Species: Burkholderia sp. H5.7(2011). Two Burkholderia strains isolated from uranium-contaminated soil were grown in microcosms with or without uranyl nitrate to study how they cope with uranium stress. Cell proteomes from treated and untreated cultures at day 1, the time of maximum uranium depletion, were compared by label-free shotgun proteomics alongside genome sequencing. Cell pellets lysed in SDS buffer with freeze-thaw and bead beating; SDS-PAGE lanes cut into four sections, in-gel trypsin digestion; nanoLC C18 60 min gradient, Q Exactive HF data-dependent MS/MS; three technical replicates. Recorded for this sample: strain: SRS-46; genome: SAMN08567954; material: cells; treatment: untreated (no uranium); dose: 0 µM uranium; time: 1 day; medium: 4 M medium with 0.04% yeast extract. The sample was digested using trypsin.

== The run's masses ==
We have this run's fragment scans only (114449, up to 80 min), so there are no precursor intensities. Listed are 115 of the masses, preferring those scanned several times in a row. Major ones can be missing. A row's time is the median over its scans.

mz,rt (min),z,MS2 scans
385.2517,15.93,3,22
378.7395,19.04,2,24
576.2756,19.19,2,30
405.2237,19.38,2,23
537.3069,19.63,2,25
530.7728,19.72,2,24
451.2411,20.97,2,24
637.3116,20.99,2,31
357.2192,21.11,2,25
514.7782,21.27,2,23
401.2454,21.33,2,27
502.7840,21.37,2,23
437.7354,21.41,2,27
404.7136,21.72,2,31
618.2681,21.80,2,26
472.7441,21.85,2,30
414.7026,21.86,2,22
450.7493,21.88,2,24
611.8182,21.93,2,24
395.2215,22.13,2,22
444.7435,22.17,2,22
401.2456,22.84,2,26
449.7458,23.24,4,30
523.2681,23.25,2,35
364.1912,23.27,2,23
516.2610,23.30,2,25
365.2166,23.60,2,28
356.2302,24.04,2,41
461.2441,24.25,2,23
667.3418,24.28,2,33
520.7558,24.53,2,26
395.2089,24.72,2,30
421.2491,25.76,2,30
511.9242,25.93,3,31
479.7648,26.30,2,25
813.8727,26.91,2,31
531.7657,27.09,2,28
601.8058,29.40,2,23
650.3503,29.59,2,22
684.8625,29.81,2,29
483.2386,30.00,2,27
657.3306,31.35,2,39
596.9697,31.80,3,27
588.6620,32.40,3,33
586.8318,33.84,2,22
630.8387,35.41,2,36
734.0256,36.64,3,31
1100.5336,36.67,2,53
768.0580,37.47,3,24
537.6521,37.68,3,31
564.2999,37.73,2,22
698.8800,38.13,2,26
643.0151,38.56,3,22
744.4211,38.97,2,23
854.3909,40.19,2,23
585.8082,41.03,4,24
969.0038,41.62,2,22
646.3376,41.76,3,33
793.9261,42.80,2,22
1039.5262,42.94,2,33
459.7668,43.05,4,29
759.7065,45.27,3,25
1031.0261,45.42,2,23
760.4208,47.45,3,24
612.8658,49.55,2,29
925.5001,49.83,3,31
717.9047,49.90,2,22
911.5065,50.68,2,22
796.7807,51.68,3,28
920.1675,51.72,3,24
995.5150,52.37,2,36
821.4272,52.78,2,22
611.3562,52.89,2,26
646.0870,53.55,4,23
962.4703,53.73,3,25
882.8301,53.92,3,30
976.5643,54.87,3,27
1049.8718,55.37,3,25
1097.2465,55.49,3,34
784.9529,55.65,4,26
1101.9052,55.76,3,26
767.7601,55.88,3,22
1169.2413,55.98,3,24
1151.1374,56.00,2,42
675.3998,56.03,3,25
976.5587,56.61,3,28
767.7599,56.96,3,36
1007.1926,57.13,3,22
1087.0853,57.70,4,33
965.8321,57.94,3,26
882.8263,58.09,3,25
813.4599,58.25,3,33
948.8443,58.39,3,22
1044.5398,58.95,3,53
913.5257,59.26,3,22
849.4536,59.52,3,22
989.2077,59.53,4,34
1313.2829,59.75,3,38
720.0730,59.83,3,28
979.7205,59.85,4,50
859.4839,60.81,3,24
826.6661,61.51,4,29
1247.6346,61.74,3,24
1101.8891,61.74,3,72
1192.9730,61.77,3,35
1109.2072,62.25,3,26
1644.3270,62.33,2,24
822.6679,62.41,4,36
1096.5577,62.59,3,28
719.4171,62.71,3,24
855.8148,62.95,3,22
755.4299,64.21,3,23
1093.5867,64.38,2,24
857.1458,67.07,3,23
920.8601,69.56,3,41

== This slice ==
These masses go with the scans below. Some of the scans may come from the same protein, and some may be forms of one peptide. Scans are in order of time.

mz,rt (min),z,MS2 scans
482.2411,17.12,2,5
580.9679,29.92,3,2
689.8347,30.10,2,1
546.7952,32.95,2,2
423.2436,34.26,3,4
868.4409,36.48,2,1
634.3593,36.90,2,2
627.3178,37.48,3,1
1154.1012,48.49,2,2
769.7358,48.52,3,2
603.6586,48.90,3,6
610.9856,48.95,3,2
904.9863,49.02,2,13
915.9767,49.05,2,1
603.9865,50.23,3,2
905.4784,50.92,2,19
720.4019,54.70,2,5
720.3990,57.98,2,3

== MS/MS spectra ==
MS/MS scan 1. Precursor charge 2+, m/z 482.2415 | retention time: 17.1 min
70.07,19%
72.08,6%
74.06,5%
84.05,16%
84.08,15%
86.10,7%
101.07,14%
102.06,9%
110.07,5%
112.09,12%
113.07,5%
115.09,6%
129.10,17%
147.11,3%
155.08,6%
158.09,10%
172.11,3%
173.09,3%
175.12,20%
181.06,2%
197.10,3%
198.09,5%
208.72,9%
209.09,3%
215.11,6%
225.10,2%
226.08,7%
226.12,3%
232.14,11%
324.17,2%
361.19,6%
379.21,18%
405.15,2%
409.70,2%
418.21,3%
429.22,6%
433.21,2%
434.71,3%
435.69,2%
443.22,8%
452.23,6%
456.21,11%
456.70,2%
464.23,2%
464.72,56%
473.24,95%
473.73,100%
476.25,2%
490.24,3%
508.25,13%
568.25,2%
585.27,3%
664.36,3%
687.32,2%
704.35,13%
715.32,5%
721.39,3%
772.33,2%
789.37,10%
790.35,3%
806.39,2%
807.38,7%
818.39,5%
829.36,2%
Peak assignments:
ion	m/z
prec-NH3 2+	473.73
prec-H2O 2+	473.24
y1	175.12
y3	379.21
imm(E-H2O)	84.05
a1	101.07
y6-NH3	704.35
y4	508.25
imm(R-NH3)	112.09
y2	232.14
y1-NH3	158.09
b7	789.37
imm(E)	102.06
b2-NH3	226.08
y6 2+	361.19
a2	215.11
b6-NH3	715.32
y7-NH3	818.39
y5	664.36
y7 2+	418.21
y4-H2O	490.24
b5	585.27
b5-NH3	568.25
b2-H2O	225.10
b7-NH3	772.33
y7-NH3 2+	409.70
y5-NH3 2+	324.17
Possible sequences:
  QNGREFGR - almost certain
From: Porin (DF015_12240, A0AB74D8H2, Burkholderia ubonensis)

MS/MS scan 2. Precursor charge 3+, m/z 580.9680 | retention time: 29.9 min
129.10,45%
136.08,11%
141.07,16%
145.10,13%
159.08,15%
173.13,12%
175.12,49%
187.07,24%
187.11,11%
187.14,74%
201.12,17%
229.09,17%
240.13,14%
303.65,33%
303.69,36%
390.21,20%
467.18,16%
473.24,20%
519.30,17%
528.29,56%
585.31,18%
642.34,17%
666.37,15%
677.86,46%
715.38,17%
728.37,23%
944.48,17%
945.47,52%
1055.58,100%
Peak assignments:
ion	m/z
y9	1055.58
y9 2+	528.29
y1	175.12
y12 2+	677.86
b2	187.07
y10 2+	585.31
internal VT	201.12
internal NN	229.09
y11 2+	642.34
a2	159.08
internal VT-CO	173.13
Possible sequences:
  ADVTANNPDDQALLKR - highly likely
From: Thiol:disulfide interchange protein (WT26_05070, A0A1B4PND1, Burkholderia cepacia)

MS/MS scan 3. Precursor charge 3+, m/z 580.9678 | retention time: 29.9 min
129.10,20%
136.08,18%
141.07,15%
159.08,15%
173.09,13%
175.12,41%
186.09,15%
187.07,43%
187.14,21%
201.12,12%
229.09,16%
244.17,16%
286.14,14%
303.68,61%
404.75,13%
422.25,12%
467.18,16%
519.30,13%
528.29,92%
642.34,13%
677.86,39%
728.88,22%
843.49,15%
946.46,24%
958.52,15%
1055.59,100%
The same precursor as scan 2 and at about the same time. The peaks in common include scan 2's b2, y1, y9, y9 2+, y11 2+ and y12 2+.
Peak assignments:
ion	m/z
y9	1055.59
y9 2+	528.29
b2	187.07
y1	175.12
y12 2+	677.86
internal NN	229.09
y7	843.49
a2	159.08
internal AN	186.09
y8	958.52
b3	286.14
y9-H2O 2+	519.30
internal TA	173.09
y11 2+	642.34
y7 2+	422.25
internal VT	201.12
Possible sequences:
  ADVTANNPDDQALLKR - almost certain
From: Thiol:disulfide interchange protein (WT26_05070, A0A1B4PND1, Burkholderia cepacia)

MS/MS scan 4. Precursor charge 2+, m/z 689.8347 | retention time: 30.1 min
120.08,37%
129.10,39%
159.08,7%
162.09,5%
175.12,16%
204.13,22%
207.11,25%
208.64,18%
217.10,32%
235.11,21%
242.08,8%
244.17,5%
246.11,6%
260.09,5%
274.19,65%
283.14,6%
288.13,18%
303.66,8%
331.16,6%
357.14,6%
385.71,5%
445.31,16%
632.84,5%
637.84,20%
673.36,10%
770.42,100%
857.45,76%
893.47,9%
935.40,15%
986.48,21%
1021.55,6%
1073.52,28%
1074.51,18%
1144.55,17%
Peak assignments:
ion	m/z
y7	770.42
y8	857.45
y2	274.19
imm(F)	120.08
b2-H2O	217.10
y10	1073.52
a2	207.11
b2	235.11
y9	986.48
b3-H2O	288.13
y11	1144.55
y1	175.12
y6	673.36
internal SA	159.08
internal PGQ	283.14
internal SAS	246.11
y7 2+	385.71
Possible sequences:
  FSASESPGQVDVR - almost certain
From: Thiol:disulfide interchange protein (WT26_05070, A0A1B4PND1, Burkholderia cepacia)

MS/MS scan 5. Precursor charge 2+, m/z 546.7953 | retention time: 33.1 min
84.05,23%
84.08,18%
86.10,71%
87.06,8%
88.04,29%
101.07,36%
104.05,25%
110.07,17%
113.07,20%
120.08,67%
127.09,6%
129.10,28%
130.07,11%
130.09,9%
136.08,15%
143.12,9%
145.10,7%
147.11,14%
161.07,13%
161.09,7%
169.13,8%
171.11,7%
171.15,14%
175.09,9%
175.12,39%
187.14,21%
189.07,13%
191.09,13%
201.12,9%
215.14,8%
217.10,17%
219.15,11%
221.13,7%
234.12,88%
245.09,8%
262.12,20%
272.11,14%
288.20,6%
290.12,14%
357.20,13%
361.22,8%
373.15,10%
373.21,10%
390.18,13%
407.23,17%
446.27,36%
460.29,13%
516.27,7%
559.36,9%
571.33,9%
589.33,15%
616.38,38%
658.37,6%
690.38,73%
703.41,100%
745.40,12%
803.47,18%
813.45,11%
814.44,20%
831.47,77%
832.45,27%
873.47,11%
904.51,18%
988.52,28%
Peak assignments:
ion	m/z
y7	703.41
a2	234.12
y8	831.47
imm(L/I)	86.10
imm(F)	120.08
y1	175.12
y6	616.38
imm(Q)	101.07
y4	446.27
imm(Q-NH3)	84.05
internal TL-CO	187.14
y8-NH3	814.44
b2	262.12
y8-H2O 2+	407.23
b3	390.18
y8-H2O	813.45
b3-NH3	373.15
y5	559.36
internal GL-CO	143.12
internal TL	215.14
a1	87.06
b2-NH3	245.09
internal GL	171.11
y2	288.20
Possible sequences:
  NFQSGLGTLR - almost certain
From: oligopeptidase A (WJ35_01385, A0A119UPK3, Burkholderia ubonensis)

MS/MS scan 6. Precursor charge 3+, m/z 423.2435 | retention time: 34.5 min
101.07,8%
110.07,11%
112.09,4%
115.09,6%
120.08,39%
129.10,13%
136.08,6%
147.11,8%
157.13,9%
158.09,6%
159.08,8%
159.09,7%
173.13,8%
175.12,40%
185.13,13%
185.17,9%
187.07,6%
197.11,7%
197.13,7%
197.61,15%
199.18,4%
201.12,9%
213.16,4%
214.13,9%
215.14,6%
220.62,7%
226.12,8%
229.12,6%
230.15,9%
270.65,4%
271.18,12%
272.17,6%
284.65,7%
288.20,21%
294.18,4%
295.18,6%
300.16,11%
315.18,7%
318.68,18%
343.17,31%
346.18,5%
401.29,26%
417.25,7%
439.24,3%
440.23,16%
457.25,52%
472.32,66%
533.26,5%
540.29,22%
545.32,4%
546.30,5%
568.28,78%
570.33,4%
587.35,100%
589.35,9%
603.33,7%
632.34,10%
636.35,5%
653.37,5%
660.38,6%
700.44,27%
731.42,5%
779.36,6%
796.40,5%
Peak assignments:
ion	m/z
y5	587.35
b5	568.28
y4	472.32
y1	175.12
b3	343.17
y6	700.44
y3	401.29
a5	540.29
y2	288.20
b4	440.23
internal AL	185.13
y2-NH3	271.18
internal IDA	300.16
internal ID-CO	201.12
b2	214.13
internal AL-CO	157.13
imm(Q)	101.07
internal DA-CO	159.08
internal PQ	226.12
a3	315.18
b4 2+	220.62
b2-NH3	197.11
b5 2+	284.65
internal ID	229.12
y1-NH3	158.09
b7-NH3	779.36
internal DA	187.07
b7	796.40
y5 2+	294.18
imm(R-NH3)	112.09
y5-NH3	570.33
Possible sequences:
  GREPQIDALLR - almost certain
From: oligopeptidase A (WJ35_01385, A0A119UPK3, Burkholderia ubonensis)

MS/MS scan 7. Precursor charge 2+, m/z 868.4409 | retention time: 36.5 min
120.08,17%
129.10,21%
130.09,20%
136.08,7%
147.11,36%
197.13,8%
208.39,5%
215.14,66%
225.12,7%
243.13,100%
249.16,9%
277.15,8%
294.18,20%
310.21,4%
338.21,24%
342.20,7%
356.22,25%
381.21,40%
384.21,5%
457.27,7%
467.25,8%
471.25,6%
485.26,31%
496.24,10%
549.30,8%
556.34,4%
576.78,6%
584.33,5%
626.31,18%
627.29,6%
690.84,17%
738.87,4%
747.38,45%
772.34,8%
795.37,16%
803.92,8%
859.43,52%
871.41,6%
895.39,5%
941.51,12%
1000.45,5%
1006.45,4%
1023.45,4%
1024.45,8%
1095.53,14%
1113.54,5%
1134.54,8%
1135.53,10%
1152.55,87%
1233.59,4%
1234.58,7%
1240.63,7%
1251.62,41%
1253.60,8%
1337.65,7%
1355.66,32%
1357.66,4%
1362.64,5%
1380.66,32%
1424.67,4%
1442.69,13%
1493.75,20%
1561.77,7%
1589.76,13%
Peak assignments:
ion	m/z
b2	243.13
y11	1152.55
a2	215.14
prec-H2O 2+	859.43
y14 2+	747.38
y12	1251.62
y3	381.21
y1	147.11
b13	1355.66
y13	1380.66
b4	485.26
b3	356.22
b3-H2O	338.21
y1-H2O	129.10
y14	1493.75
y1-NH3	130.09
y2	294.18
y12 2+	626.31
imm(F)	120.08
y13 2+	690.84
y7	795.37
y10	1095.53
b15	1589.76
b14	1442.69
b9	941.51
y4	496.24
y11-NH3	1135.53
b4-H2O	467.25
y11-H2O	1134.54
y2-NH3	277.15
y15 2+	803.92
b2-H2O	225.12
internal LEV	342.20
b12	1240.63
a4	457.27
a15	1561.77
b13-H2O	1337.65
y12-NH3	1234.58
y11 2+	576.78
b5	584.33
y13-H2O	1362.64
y12-H2O	1233.59
a5	556.34
Possible sequences:
  EILEVGGSRPAMDSFK - almost certain
From: oligopeptidase A (WJ35_01385, A0A119UPK3, Burkholderia ubonensis)

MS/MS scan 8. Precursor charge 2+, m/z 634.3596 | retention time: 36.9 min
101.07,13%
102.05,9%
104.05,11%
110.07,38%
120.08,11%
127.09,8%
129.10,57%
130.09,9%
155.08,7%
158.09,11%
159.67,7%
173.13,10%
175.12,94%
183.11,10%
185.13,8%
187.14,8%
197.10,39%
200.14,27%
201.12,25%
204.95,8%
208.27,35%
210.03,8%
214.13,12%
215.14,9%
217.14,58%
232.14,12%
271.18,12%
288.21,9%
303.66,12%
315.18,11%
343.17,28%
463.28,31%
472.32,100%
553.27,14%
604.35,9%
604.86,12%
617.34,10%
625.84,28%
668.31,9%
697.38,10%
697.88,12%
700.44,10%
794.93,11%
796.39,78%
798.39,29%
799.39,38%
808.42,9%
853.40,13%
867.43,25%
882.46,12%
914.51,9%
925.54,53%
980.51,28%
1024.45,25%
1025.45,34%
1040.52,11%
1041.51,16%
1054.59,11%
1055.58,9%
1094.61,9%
Same neutral mass as scan 6, in a different charge state, but 2 min later. The peaks in common include that scan's b2, b3, b7, y1, y2, y4 and y6.
Peak assignments:
ion	m/z
y4	472.32
y1	175.12
b7	796.39
y8	925.54
b2-NH3	197.10
y8 2+	463.28
b9	980.51
prec-NH3 2+	625.84
b3	343.17
b8	867.43
imm(Q)	101.07
b2	214.13
y2-NH3	271.18
y1-NH3	158.09
y9	1054.59
a3	315.18
y6	700.44
imm(E)	102.05
y2	288.21
internal AL	185.13
Possible sequences:
  GREPQIDALLR - almost certain
From: oligopeptidase A (WJ35_01385, A0A119UPK3, Burkholderia ubonensis)

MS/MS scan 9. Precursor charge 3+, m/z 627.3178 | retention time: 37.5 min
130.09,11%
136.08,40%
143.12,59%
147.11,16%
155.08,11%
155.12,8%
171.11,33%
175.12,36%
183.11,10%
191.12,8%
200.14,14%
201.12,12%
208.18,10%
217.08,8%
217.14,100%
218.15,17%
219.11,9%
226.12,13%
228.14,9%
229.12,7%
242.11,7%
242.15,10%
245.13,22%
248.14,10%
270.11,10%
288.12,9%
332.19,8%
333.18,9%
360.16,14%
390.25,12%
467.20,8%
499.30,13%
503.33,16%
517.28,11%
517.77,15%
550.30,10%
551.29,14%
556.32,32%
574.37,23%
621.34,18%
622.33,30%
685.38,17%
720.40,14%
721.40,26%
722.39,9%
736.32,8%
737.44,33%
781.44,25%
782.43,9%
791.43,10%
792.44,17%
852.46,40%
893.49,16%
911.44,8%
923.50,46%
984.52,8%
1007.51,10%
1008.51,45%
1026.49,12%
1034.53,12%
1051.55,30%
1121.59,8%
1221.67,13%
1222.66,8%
Peak assignments:
ion	m/z
y8	923.50
y7	852.46
imm(Y)	136.08
y1	175.12
y6	737.44
y9	1051.55
y6-NH3 isotope	721.40
y5	574.37
y4	503.33
y9-NH3 2+	517.77
y6-NH3	720.40
b8	1026.49
y3	390.25
y9-NH3	1034.53
y9-H2O 2+	517.28
Possible sequences:
  WHQFN(deam)LQADYALSKR via the M+2 peak - about even
  WHQ(deam)FNLQADYALSKR via the M+2 peak - less likely
From: a variant or close relative of Porin (DF015_12240, A0AB74D8H2, Burkholderia ubonensis)

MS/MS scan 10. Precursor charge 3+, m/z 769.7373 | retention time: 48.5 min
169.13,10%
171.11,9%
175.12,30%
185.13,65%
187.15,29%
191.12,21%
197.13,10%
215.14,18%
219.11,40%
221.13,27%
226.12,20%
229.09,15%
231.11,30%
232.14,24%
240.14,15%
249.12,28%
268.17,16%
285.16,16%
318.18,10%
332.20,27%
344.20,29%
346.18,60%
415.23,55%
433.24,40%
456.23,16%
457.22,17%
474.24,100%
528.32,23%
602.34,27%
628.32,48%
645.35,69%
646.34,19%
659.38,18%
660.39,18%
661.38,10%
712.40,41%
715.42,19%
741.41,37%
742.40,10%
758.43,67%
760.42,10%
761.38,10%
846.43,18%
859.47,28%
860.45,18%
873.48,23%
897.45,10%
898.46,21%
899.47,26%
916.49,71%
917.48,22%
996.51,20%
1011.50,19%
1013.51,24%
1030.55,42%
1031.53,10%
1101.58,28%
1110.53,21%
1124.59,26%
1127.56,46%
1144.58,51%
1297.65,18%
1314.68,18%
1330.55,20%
Peak assignments:
ion	m/z
y4	474.24
y8	916.49
y5	645.35
y6	758.43
b2	185.13
y3	346.18
b4-H2O	415.23
y10	1144.58
y5-NH3	628.32
y10-NH3	1127.56
y9	1030.55
b4	433.24
y6-NH3	741.41
y1	175.12
internal FT-H2O	231.11
internal TL-CO	187.15
y7	859.47
internal FT	249.12
b3	332.20
internal FT-CO	221.13
y8-NH3	899.47
y2	232.14
y9-NH3	1013.51
b5-H2O	528.32
b17 2+	917.48
internal TL	215.14
y12	1314.68
y12-NH3	1297.65
b8	846.43
y4-NH3	457.22
internal GIN	285.16
internal NN	229.09
internal TL-H2O	197.13
internal FGI	318.18
internal GI	171.11
Possible sequences:
  AIFTLENGFGINNGTLK(carb)QNGR - highly likely
From: Porin (DF015_12240, A0AB74D8H2, Burkholderia ubonensis)

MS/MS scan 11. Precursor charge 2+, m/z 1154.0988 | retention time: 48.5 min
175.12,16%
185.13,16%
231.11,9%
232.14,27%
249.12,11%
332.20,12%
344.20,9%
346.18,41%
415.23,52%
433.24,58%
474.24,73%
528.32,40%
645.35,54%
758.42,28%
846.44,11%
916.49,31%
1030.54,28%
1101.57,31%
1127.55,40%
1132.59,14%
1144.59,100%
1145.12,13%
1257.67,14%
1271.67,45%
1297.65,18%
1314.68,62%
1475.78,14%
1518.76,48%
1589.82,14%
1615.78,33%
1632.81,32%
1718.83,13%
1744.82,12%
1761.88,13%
Same neutral mass as scan 10, at another charge and at about the same time. Recurring here: that scan's y3, y4, y5, y6, y8, y9, y10 and y12.
Peak assignments:
ion	m/z
y10	1144.59
y4	474.24
y12	1314.68
b4	433.24
y5	645.35
b4-H2O	415.23
y14	1518.76
y3	346.18
b5-H2O	528.32
y10-NH3	1127.55
y15-NH3	1615.78
y15	1632.81
y8	916.49
y9	1030.54
y6	758.42
y2	232.14
y12-NH3	1297.65
b2	185.13
y1	175.12
y11	1257.67
y16	1761.88
y16-NH3	1744.82
b3	332.20
b8	846.44
internal FT	249.12
internal FT-H2O	231.11
Possible sequences:
  AIFTLENGFGINNGTLK(carb)QNGR - highly likely
From: Porin (DF015_12240, A0AB74D8H2, Burkholderia ubonensis)

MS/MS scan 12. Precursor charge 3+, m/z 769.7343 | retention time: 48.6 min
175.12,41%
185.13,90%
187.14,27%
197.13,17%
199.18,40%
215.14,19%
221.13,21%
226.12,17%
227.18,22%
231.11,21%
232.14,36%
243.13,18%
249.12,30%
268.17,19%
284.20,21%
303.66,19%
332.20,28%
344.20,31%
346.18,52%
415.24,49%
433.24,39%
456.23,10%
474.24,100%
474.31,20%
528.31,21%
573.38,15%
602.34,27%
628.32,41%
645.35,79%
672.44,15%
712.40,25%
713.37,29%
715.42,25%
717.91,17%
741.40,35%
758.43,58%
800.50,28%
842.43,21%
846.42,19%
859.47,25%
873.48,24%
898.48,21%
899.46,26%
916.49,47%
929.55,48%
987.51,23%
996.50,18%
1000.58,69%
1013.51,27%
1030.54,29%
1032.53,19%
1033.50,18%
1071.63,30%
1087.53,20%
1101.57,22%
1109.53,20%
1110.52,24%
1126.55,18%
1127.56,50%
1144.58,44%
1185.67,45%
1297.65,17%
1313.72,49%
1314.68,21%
Same neutral mass as scan 11, in a different charge state and at about the same time. The peaks in common include scan 11's y3, y4, y5, y6, y8, y9, y10 and y12.
Peak assignments:
ion	m/z
y4	474.24
b2	185.13
y5	645.35
y6	758.43
y3	346.18
y10-NH3	1127.56
b4-H2O	415.24
y8	916.49
y10	1144.58
y5-NH3	628.32
y1	175.12
b4	433.24
y2	232.14
y6-NH3	741.40
internal FT	249.12
y9	1030.54
b3	332.20
internal TL-CO	187.14
y9-NH3	1013.51
y8-NH3	899.46
y7	859.47
y8-H2O	898.48
internal FT-H2O	231.11
b5-H2O	528.31
internal FT-CO	221.13
y12	1314.68
internal TL	215.14
b10-H2O	1032.53
internal LE	243.13
b10-NH3	1033.50
internal TL-H2O	197.13
y12-NH3	1297.65
y4-H2O	456.23
Possible sequences:
  AIFTLENGFGINNGTLK(carb)QNGR - highly likely
From: Porin (DF015_12240, A0AB74D8H2, Burkholderia ubonensis)

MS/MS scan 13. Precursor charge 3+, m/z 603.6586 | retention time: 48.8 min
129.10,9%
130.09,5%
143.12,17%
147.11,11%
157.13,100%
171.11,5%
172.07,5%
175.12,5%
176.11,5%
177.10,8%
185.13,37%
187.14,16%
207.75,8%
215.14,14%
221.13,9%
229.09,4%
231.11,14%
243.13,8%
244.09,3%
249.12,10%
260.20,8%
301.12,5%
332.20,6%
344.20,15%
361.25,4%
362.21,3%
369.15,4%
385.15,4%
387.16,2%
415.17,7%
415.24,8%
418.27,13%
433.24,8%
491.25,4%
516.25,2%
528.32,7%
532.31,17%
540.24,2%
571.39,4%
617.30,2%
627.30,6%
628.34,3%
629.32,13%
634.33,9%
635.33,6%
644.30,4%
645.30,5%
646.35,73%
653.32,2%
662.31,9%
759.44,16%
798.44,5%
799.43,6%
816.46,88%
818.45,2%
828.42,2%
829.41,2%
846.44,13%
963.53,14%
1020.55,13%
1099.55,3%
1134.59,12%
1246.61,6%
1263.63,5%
Compared with scan 12, the neutral mass is about 498.23 Da lighter. Recurring here: scan 12's b2, b3 and b4. Moved by the same mass: scan 12's y6 to 260.20 (y2 here), y7 to 361.25 (y3 here), y8 to 418.27 (y4 here), y9 to 532.31 (y5 here), y10 to 646.35 (y6 here).
Peak assignments:
ion	m/z
a2	157.13
y8	816.46
y6	646.35
b2	185.13
y5	532.31
internal GI-CO	143.12
y7	759.44
internal TL-CO	187.14
y9	963.53
internal TL	215.14
internal FT-H2O	231.11
y6-NH3	629.32
b8	846.44
y4	418.27
y10	1020.55
y11	1134.59
y1	147.11
internal FT	249.12
internal FT-CO	221.13
y1-H2O	129.10
y2	260.20
b4	433.24
b4-H2O	415.24
internal LE	243.13
b5-H2O	528.32
b3	332.20
y8-NH3	799.43
y12-NH3	1246.61
y12	1263.63
internal GI	171.11
y8-H2O	798.44
internal NG	172.07
y1-NH3	130.09
internal ENG	301.12
internal FTLE	491.25
internal NN	229.09
y3	361.25
y6-H2O	628.34
internal EN	244.09
b8-NH3	829.41
b8-H2O	828.42
Possible sequences:
  AIFTLENGFGINNGTLK - almost certain
From: Porin (DF015_12240, A0AB74D8H2, Burkholderia ubonensis)

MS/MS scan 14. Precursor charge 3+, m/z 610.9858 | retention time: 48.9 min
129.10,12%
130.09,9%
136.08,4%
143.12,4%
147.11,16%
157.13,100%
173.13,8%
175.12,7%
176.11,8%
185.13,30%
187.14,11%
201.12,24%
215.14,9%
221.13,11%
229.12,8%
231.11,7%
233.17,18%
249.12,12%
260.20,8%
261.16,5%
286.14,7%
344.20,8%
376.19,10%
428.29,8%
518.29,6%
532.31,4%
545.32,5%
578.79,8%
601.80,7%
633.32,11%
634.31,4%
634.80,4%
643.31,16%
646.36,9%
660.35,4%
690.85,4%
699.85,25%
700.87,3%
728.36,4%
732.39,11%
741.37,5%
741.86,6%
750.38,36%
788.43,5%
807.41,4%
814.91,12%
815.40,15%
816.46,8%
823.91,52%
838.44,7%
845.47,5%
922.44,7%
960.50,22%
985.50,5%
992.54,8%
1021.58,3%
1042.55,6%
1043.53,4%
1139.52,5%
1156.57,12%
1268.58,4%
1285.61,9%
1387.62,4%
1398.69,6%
Peak assignments: nothing assigned
Possible sequences: unknown

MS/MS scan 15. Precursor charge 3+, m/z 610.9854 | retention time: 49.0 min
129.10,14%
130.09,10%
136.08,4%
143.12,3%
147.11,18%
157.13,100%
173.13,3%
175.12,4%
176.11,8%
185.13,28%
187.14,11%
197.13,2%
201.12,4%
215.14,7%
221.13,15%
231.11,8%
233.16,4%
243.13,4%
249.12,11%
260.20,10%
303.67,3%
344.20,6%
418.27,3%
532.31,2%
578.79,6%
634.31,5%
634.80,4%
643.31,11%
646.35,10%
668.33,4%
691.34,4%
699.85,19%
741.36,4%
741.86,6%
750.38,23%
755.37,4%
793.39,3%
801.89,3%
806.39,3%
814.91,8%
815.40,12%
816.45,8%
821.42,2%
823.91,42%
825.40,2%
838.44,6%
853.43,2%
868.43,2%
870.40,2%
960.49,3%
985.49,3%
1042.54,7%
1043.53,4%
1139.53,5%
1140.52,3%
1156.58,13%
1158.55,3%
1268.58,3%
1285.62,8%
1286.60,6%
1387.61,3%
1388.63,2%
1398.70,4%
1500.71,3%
Peak assignments: nothing assigned
Possible sequences: none found

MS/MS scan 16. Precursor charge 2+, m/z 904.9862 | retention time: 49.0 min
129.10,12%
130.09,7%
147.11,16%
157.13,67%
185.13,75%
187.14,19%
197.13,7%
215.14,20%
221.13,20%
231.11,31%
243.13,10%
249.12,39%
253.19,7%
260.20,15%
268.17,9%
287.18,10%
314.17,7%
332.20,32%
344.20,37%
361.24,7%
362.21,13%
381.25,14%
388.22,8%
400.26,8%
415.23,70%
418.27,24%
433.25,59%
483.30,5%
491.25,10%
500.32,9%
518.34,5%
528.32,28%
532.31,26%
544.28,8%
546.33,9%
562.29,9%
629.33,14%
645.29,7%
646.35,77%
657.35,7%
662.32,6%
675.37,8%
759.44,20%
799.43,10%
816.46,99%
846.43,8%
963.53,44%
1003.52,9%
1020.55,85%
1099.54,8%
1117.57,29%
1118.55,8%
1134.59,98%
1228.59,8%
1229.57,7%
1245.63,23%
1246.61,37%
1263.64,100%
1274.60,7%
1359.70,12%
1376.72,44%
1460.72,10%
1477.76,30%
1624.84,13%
The same neutral mass as scan 13, in a different charge state and at about the same time. Shared peaks include that scan's y5, y6, y7, y8, y9, y10, y11 and y12.
Peak assignments:
ion	m/z
y12	1263.64
y8	816.46
y11	1134.59
y10	1020.55
y6	646.35
b2	185.13
b4-H2O	415.23
a2	157.13
b4	433.25
y9	963.53
y13	1376.72
internal FT	249.12
y12-NH3	1246.61
internal IFT-H2O	344.20
b3	332.20
internal FT-H2O	231.11
y14	1477.76
y11-NH3	1117.57
b5-H2O	528.32
y5	532.31
y4	418.27
y12-H2O	1245.63
y7	759.44
internal FT-CO	221.13
internal TL	215.14
internal TL-CO	187.14
y1	147.11
y2	260.20
y6-NH3	629.33
internal IFT	362.21
y15	1624.84
y1-H2O	129.10
y13-NH3	1359.70
internal LE	243.13
internal FTLE	491.25
y8-NH3	799.43
b5	546.33
y10-NH3	1003.52
b8	846.43
b6	675.37
y4-H2O	400.26
y1-NH3	130.09
y3	361.24
internal TL-H2O	197.13
a5	518.34
Possible sequences:
  AIFTLENGFGINNGTLK - almost certain
From: Porin (DF015_12240, A0AB74D8H2, Burkholderia ubonensis)

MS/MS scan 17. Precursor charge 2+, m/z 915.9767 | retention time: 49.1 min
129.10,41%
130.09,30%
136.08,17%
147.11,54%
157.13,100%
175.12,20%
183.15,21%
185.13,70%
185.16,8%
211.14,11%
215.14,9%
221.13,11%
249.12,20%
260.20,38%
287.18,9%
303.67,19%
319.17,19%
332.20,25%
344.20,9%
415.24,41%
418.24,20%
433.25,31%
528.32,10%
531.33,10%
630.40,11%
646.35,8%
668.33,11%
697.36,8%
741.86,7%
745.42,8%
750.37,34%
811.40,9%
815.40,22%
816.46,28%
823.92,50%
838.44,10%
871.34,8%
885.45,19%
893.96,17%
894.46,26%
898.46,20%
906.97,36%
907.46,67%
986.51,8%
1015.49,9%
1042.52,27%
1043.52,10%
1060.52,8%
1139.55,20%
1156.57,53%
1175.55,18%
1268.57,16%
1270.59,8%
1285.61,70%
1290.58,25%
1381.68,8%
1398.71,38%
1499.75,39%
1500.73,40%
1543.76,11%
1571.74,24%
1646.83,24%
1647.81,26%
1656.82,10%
Compared with scan 16, this peptide measures about 21.98 Da heavier. Shared peaks include that scan's b2, b3, b4, y1, y2, y6 and y8. Moved by the same mass: scan 16's b6 to 697.36, y12 to 1285.61, y13 to 1398.71, y14 to 1499.75, y15 to 1646.83.
Peak assignments:
ion	m/z
a2	157.13
b2	185.13
y12	1285.61
prec-NH3 2+	907.46
y1	147.11
y15 2+	823.92
b4-H2O	415.24
y1-H2O	129.10
y14	1499.75
y13	1398.71
y2	260.20
prec-H2O 2+	906.97
y14 2+	750.37
b4	433.25
y1-NH3	130.09
y8	816.46
b3	332.20
b15	1571.74
y15	1646.83
y15-NH3 2+	815.40
internal FT	249.12
y12-NH3	1268.57
a15	1543.76
internal FT-CO	221.13
b5-H2O	528.32
b9	1015.49
internal TL	215.14
b7	811.40
y6	646.35
b6	697.36
y13-NH3	1381.68
y14-NH3 2+	741.86
Possible sequences:
  AIFTLENGFGINNGTLK and a sodium ion in place of a proton (+21.982 Da), position not fixed by the fragments - highly likely
From: Porin (DF015_12240, A0AB74D8H2, Burkholderia ubonensis)

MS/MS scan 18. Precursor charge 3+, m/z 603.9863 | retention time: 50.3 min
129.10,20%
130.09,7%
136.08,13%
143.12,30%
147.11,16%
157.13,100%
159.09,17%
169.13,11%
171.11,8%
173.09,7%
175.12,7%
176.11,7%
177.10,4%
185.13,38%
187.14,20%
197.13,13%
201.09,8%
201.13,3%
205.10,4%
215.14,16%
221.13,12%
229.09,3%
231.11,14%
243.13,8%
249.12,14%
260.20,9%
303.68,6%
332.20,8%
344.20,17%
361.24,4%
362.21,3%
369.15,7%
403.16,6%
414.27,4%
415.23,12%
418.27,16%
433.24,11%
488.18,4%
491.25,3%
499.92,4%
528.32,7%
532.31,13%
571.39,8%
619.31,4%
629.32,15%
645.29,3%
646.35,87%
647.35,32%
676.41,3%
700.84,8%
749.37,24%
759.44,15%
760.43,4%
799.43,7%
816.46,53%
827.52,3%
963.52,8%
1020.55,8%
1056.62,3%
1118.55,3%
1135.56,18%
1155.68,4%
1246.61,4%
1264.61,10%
Compared with scan 16, the neutral mass is about 0.98 Da heavier. The peaks in common include scan 16's y3, y4, y5, y6, y7, y8, y9 and y10. Shifted by that mass: scan 16's y12 to 1264.61.
Peak assignments:
ion	m/z
a2	157.13
y6	646.35
y8	816.46
b2	185.13
internal GI-CO	143.12
y1-H2O	129.10
internal TL-CO	187.14
internal IFT-H2O	344.20
y4	418.27
y1	147.11
internal TL	215.14
y6-NH3	629.32
y7	759.44
internal FT-H2O	231.11
internal FT	249.12
internal TL-H2O	197.13
y5	532.31
internal FT-CO	221.13
b4-H2O	415.23
b4	433.24
y12	1264.61
y2	260.20
y10	1020.55
y9	963.52
b3	332.20
internal LE	243.13
internal GI	171.11
b5-H2O	528.32
y1-NH3	130.09
y8-NH3	799.43
y3	361.24
y12-H2O	1246.61
internal GF-CO	177.10
internal GF	205.10
internal FTLE	491.25
internal NN	229.09
y4-NH3 2+	201.13
y11-NH3	1118.55
internal IFT	362.21
Possible sequences:
  AIFTLEN(deam)GFGINNGTLK - almost certain
From: Porin (DF015_12240, A0AB74D8H2, Burkholderia ubonensis)

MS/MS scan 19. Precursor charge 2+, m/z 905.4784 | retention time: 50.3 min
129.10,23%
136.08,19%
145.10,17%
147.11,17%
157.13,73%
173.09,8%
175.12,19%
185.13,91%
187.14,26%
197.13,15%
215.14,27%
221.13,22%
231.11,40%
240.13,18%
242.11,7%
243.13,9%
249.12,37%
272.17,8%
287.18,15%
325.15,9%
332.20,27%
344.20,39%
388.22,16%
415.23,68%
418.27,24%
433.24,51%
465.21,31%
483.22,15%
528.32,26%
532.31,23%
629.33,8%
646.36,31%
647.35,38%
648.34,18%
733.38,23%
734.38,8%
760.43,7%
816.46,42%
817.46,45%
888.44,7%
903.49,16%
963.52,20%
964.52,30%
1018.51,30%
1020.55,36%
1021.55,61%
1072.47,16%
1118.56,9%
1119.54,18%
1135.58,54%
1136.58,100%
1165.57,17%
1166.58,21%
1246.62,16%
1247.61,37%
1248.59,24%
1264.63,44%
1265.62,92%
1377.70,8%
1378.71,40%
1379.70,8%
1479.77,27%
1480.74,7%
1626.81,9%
Same neutral mass as scan 18, at another charge and at about the same time. Shared peaks include that scan's y1, y4, y5, y6, y8, y9, y10 and y12.
Peak assignments:
ion	m/z
b2	185.13
a2	157.13
b4-H2O	415.23
y11	1135.58
b4	433.24
y12	1264.63
y8	816.46
y12-NH3	1247.61
y10	1020.55
y6	646.36
b3	332.20
b5-H2O	528.32
y4	418.27
y5	532.31
y1-H2O	129.10
y9	963.52
y1	147.11
y12-H2O	1246.62
y11-NH3	1118.56
y13	1377.70
y6-NH3	629.33
Possible sequences:
  AIFTLEN(deam)GFGINNGTLK - almost certain
From: Porin (DF015_12240, A0AB74D8H2, Burkholderia ubonensis)

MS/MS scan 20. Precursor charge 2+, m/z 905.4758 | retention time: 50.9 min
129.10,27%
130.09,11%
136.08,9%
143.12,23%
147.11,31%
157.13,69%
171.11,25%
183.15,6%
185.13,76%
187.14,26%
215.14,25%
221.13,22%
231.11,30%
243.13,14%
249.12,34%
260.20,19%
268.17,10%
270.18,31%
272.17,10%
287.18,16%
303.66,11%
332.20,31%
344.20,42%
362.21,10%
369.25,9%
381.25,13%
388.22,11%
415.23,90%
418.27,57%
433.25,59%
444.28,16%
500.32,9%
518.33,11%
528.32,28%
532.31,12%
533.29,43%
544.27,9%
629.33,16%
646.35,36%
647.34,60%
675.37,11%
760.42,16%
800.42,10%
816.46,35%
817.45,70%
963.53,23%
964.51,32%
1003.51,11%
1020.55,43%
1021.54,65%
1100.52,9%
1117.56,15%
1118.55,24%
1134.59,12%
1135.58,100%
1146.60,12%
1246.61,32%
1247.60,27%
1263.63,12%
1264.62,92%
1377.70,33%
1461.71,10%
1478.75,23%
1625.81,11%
Same neutral mass as scan 18, at another charge. A modification may sit on another residue here, which would move the fragments between the two sites. The peaks in common include that scan's b2, b3, b4, y1, y2, y4 and y12.
Peak assignments:
ion	m/z
y11	1135.58
y12	1264.62
b4-H2O	415.23
b2	185.13
y8	817.45
a2	157.13
y10	1021.54
y6	647.34
b4	433.25
y4	418.27
y5	533.29
internal IFT-H2O	344.20
internal FT	249.12
y13	1377.70
y12-H2O	1246.61
y9	964.51
b3	332.20
y1	147.11
internal FT-H2O	231.11
b5-H2O	528.32
y1-H2O	129.10
y12-NH3	1247.60
internal TL-CO	187.14
internal TL	215.14
internal GI	171.11
y11-NH3	1118.55
internal GI-CO	143.12
y14	1478.75
internal FT-CO	221.13
y2	260.20
y7	760.42
y6-H2O	629.33
y11-H2O	1117.56
internal LE	243.13
b11-NH3	1146.60
y1-NH3	130.09
b6	675.37
y10-H2O	1003.51
y15	1625.81
y8-NH3	800.42
internal IFT	362.21
y14-NH3	1461.71
Possible sequences:
  AIFTLENGFGINN(deam)GTLK - more likely than not
  AIFTLENGFGIN(deam)NGTLK - less likely
The doubt is over which residue is modified.
From: Porin (DF015_12240, A0AB74D8H2, Burkholderia ubonensis)

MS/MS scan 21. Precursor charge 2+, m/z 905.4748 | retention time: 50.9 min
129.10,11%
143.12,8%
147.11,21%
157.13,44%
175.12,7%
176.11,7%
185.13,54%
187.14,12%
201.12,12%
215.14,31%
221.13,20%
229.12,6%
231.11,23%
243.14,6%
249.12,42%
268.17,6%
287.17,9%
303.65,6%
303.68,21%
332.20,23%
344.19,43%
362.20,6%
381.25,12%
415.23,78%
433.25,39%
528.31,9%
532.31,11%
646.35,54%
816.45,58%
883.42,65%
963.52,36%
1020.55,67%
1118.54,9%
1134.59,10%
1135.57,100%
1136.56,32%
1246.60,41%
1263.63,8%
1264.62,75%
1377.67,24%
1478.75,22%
Same neutral mass as scan 18, in a different charge state. Shared peaks include scan 18's b4, y1, y5, y6, y8, y9, y10 and y12.
Peak assignments:
ion	m/z
y11	1135.57
b4-H2O	415.23
y12	1264.62
y10	1020.55
y8	816.45
b2	185.13
y6	646.35
a2	157.13
internal FT	249.12
y12-H2O	1246.60
b4	433.25
y9	963.52
internal TL	215.14
y13	1377.67
internal FT-H2O	231.11
b3	332.20
y14	1478.75
y1	147.11
internal FT-CO	221.13
internal TL-CO	187.14
y1-H2O	129.10
y5	532.31
b5-H2O	528.31
y11-NH3	1118.54
internal LE	243.14
Possible sequences:
  AIFTLEN(deam)GFGINNGTLK - almost certain
From: Porin (DF015_12240, A0AB74D8H2, Burkholderia ubonensis)

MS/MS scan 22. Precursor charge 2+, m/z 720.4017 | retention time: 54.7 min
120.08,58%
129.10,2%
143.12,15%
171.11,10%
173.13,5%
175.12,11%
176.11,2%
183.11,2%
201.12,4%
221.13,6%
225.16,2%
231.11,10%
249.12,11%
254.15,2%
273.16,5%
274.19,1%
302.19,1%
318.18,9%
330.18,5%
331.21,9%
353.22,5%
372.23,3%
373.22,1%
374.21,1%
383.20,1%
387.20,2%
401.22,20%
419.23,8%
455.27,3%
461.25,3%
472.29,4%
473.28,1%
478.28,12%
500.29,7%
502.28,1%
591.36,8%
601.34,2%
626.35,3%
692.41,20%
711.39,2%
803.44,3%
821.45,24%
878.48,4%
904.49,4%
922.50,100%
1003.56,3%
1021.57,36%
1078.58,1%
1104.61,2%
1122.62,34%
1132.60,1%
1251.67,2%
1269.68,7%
Peak assignments:
ion	m/z
y8	922.50
imm(F)	120.08
y9	1021.57
y10	1122.62
y7	821.45
y6	692.41
b4-H2O	401.22
a2	143.12
y4	478.28
y1	175.12
internal FT	249.12
internal FT-H2O	231.11
b2	171.11
y3	331.21
b3	318.18
b4	419.23
y5	591.36
y11	1269.68
b5-H2O	500.29
internal FT-CO	221.13
internal TV-CO	173.13
internal TV	201.12
y8-H2O	904.49
y4-NH3	461.25
y9-H2O	1003.56
y11-H2O 2+	626.35
y7-H2O	803.44
internal TV-H2O	183.11
y10-H2O	1104.61
prec-H2O 2+	711.39
y11-H2O	1251.67
b6-H2O	601.34
y9-H2O 2+	502.28
y2	274.19
Possible sequences:
  GLFTVTETLFGVR - almost certain
From: oligopeptidase A (WJ35_01385, A0A119UPK3, Burkholderia ubonensis)

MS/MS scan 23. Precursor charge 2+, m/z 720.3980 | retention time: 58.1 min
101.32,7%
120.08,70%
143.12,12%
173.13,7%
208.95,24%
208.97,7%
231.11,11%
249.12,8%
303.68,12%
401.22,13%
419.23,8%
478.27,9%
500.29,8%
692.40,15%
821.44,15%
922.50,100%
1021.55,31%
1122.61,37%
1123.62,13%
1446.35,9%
Same precursor as scan 22, but 3 min later. Recurring here: that scan's b4, y4, y6, y7, y8, y9 and y10.
Peak assignments:
ion	m/z
y8	922.50
imm(F)	120.08
y10	1122.61
y9	1021.55
y6	692.40
y7	821.44
b4-H2O	401.22
a2	143.12
internal FT-H2O	231.11
y4	478.27
b5-H2O	500.29
internal FT	249.12
b4	419.23
Possible sequences:
  GLFTVTETLFGVR - almost certain
From: oligopeptidase A (WJ35_01385, A0A119UPK3, Burkholderia ubonensis)

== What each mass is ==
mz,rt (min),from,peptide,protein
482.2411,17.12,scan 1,QNGREFGR,Porin (A0AB74D8H2)
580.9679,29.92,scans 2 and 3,ADVTANNPDDQALLKR,Thiol:disulfide interchange protein (A0A1B4PND1)
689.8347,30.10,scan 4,FSASESPGQVDVR,Thiol:disulfide interchange protein (A0A1B4PND1)
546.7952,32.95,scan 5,NFQSGLGTLR,oligopeptidase A (A0A119UPK3)
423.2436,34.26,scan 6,GREPQIDALLR,oligopeptidase A (A0A119UPK3)
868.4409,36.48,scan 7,EILEVGGSRPAMDSFK,oligopeptidase A (A0A119UPK3)
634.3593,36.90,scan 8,GREPQIDALLR,oligopeptidase A (A0A119UPK3)
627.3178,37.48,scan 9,WHQFN(deam)LQADYALSKR via the M+2 peak (uncertain),a variant or close relative of Porin (A0AB74D8H2)
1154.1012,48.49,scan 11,AIFTLENGFGINNGTLK(carb)QNGR,Porin (A0AB74D8H2)
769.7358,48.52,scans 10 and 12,AIFTLENGFGINNGTLK(carb)QNGR,Porin (A0AB74D8H2)
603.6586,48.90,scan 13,AIFTLENGFGINNGTLK,Porin (A0AB74D8H2)
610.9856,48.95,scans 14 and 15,unknown,-
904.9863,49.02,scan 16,AIFTLENGFGINNGTLK,Porin (A0AB74D8H2)
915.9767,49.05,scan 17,AIFTLENGFGINNGTLK with a sodium ion in place of a proton (+21.982 Da) (unlocalised),Porin (A0AB74D8H2)
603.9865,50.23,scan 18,AIFTLEN(deam)GFGINNGTLK,Porin (A0AB74D8H2)
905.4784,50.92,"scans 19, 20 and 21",AIFTLEN(deam)GFGINNGTLK,Porin (A0AB74D8H2)
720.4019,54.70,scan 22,GLFTVTETLFGVR,oligopeptidase A (A0A119UPK3)
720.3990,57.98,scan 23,GLFTVTETLFGVR,oligopeptidase A (A0A119UPK3)

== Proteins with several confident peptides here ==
- Scans 1, 9, 10, 11, 12, 13, 16, 17, 18, 19, 20 and 21: 4 peptides of Porin (DF015_12240, A0AB74D8H2, Burkholderia ubonensis) or of its close relatives.
- Scans 2, 3 and 4: 2 peptides of Thiol:disulfide interchange protein (WT26_05070, A0A1B4PND1, Burkholderia cepacia). These scans cover residues 49-61 and 565-580 of its 623 residues.
- Scans 5, 6, 7, 8, 22 and 23: 4 peptides of oligopeptidase A (WJ35_01385, A0A119UPK3, Burkholderia ubonensis). These scans cover residues 374-386, 548-557, 657-672 and 676-686 of its 695 residues.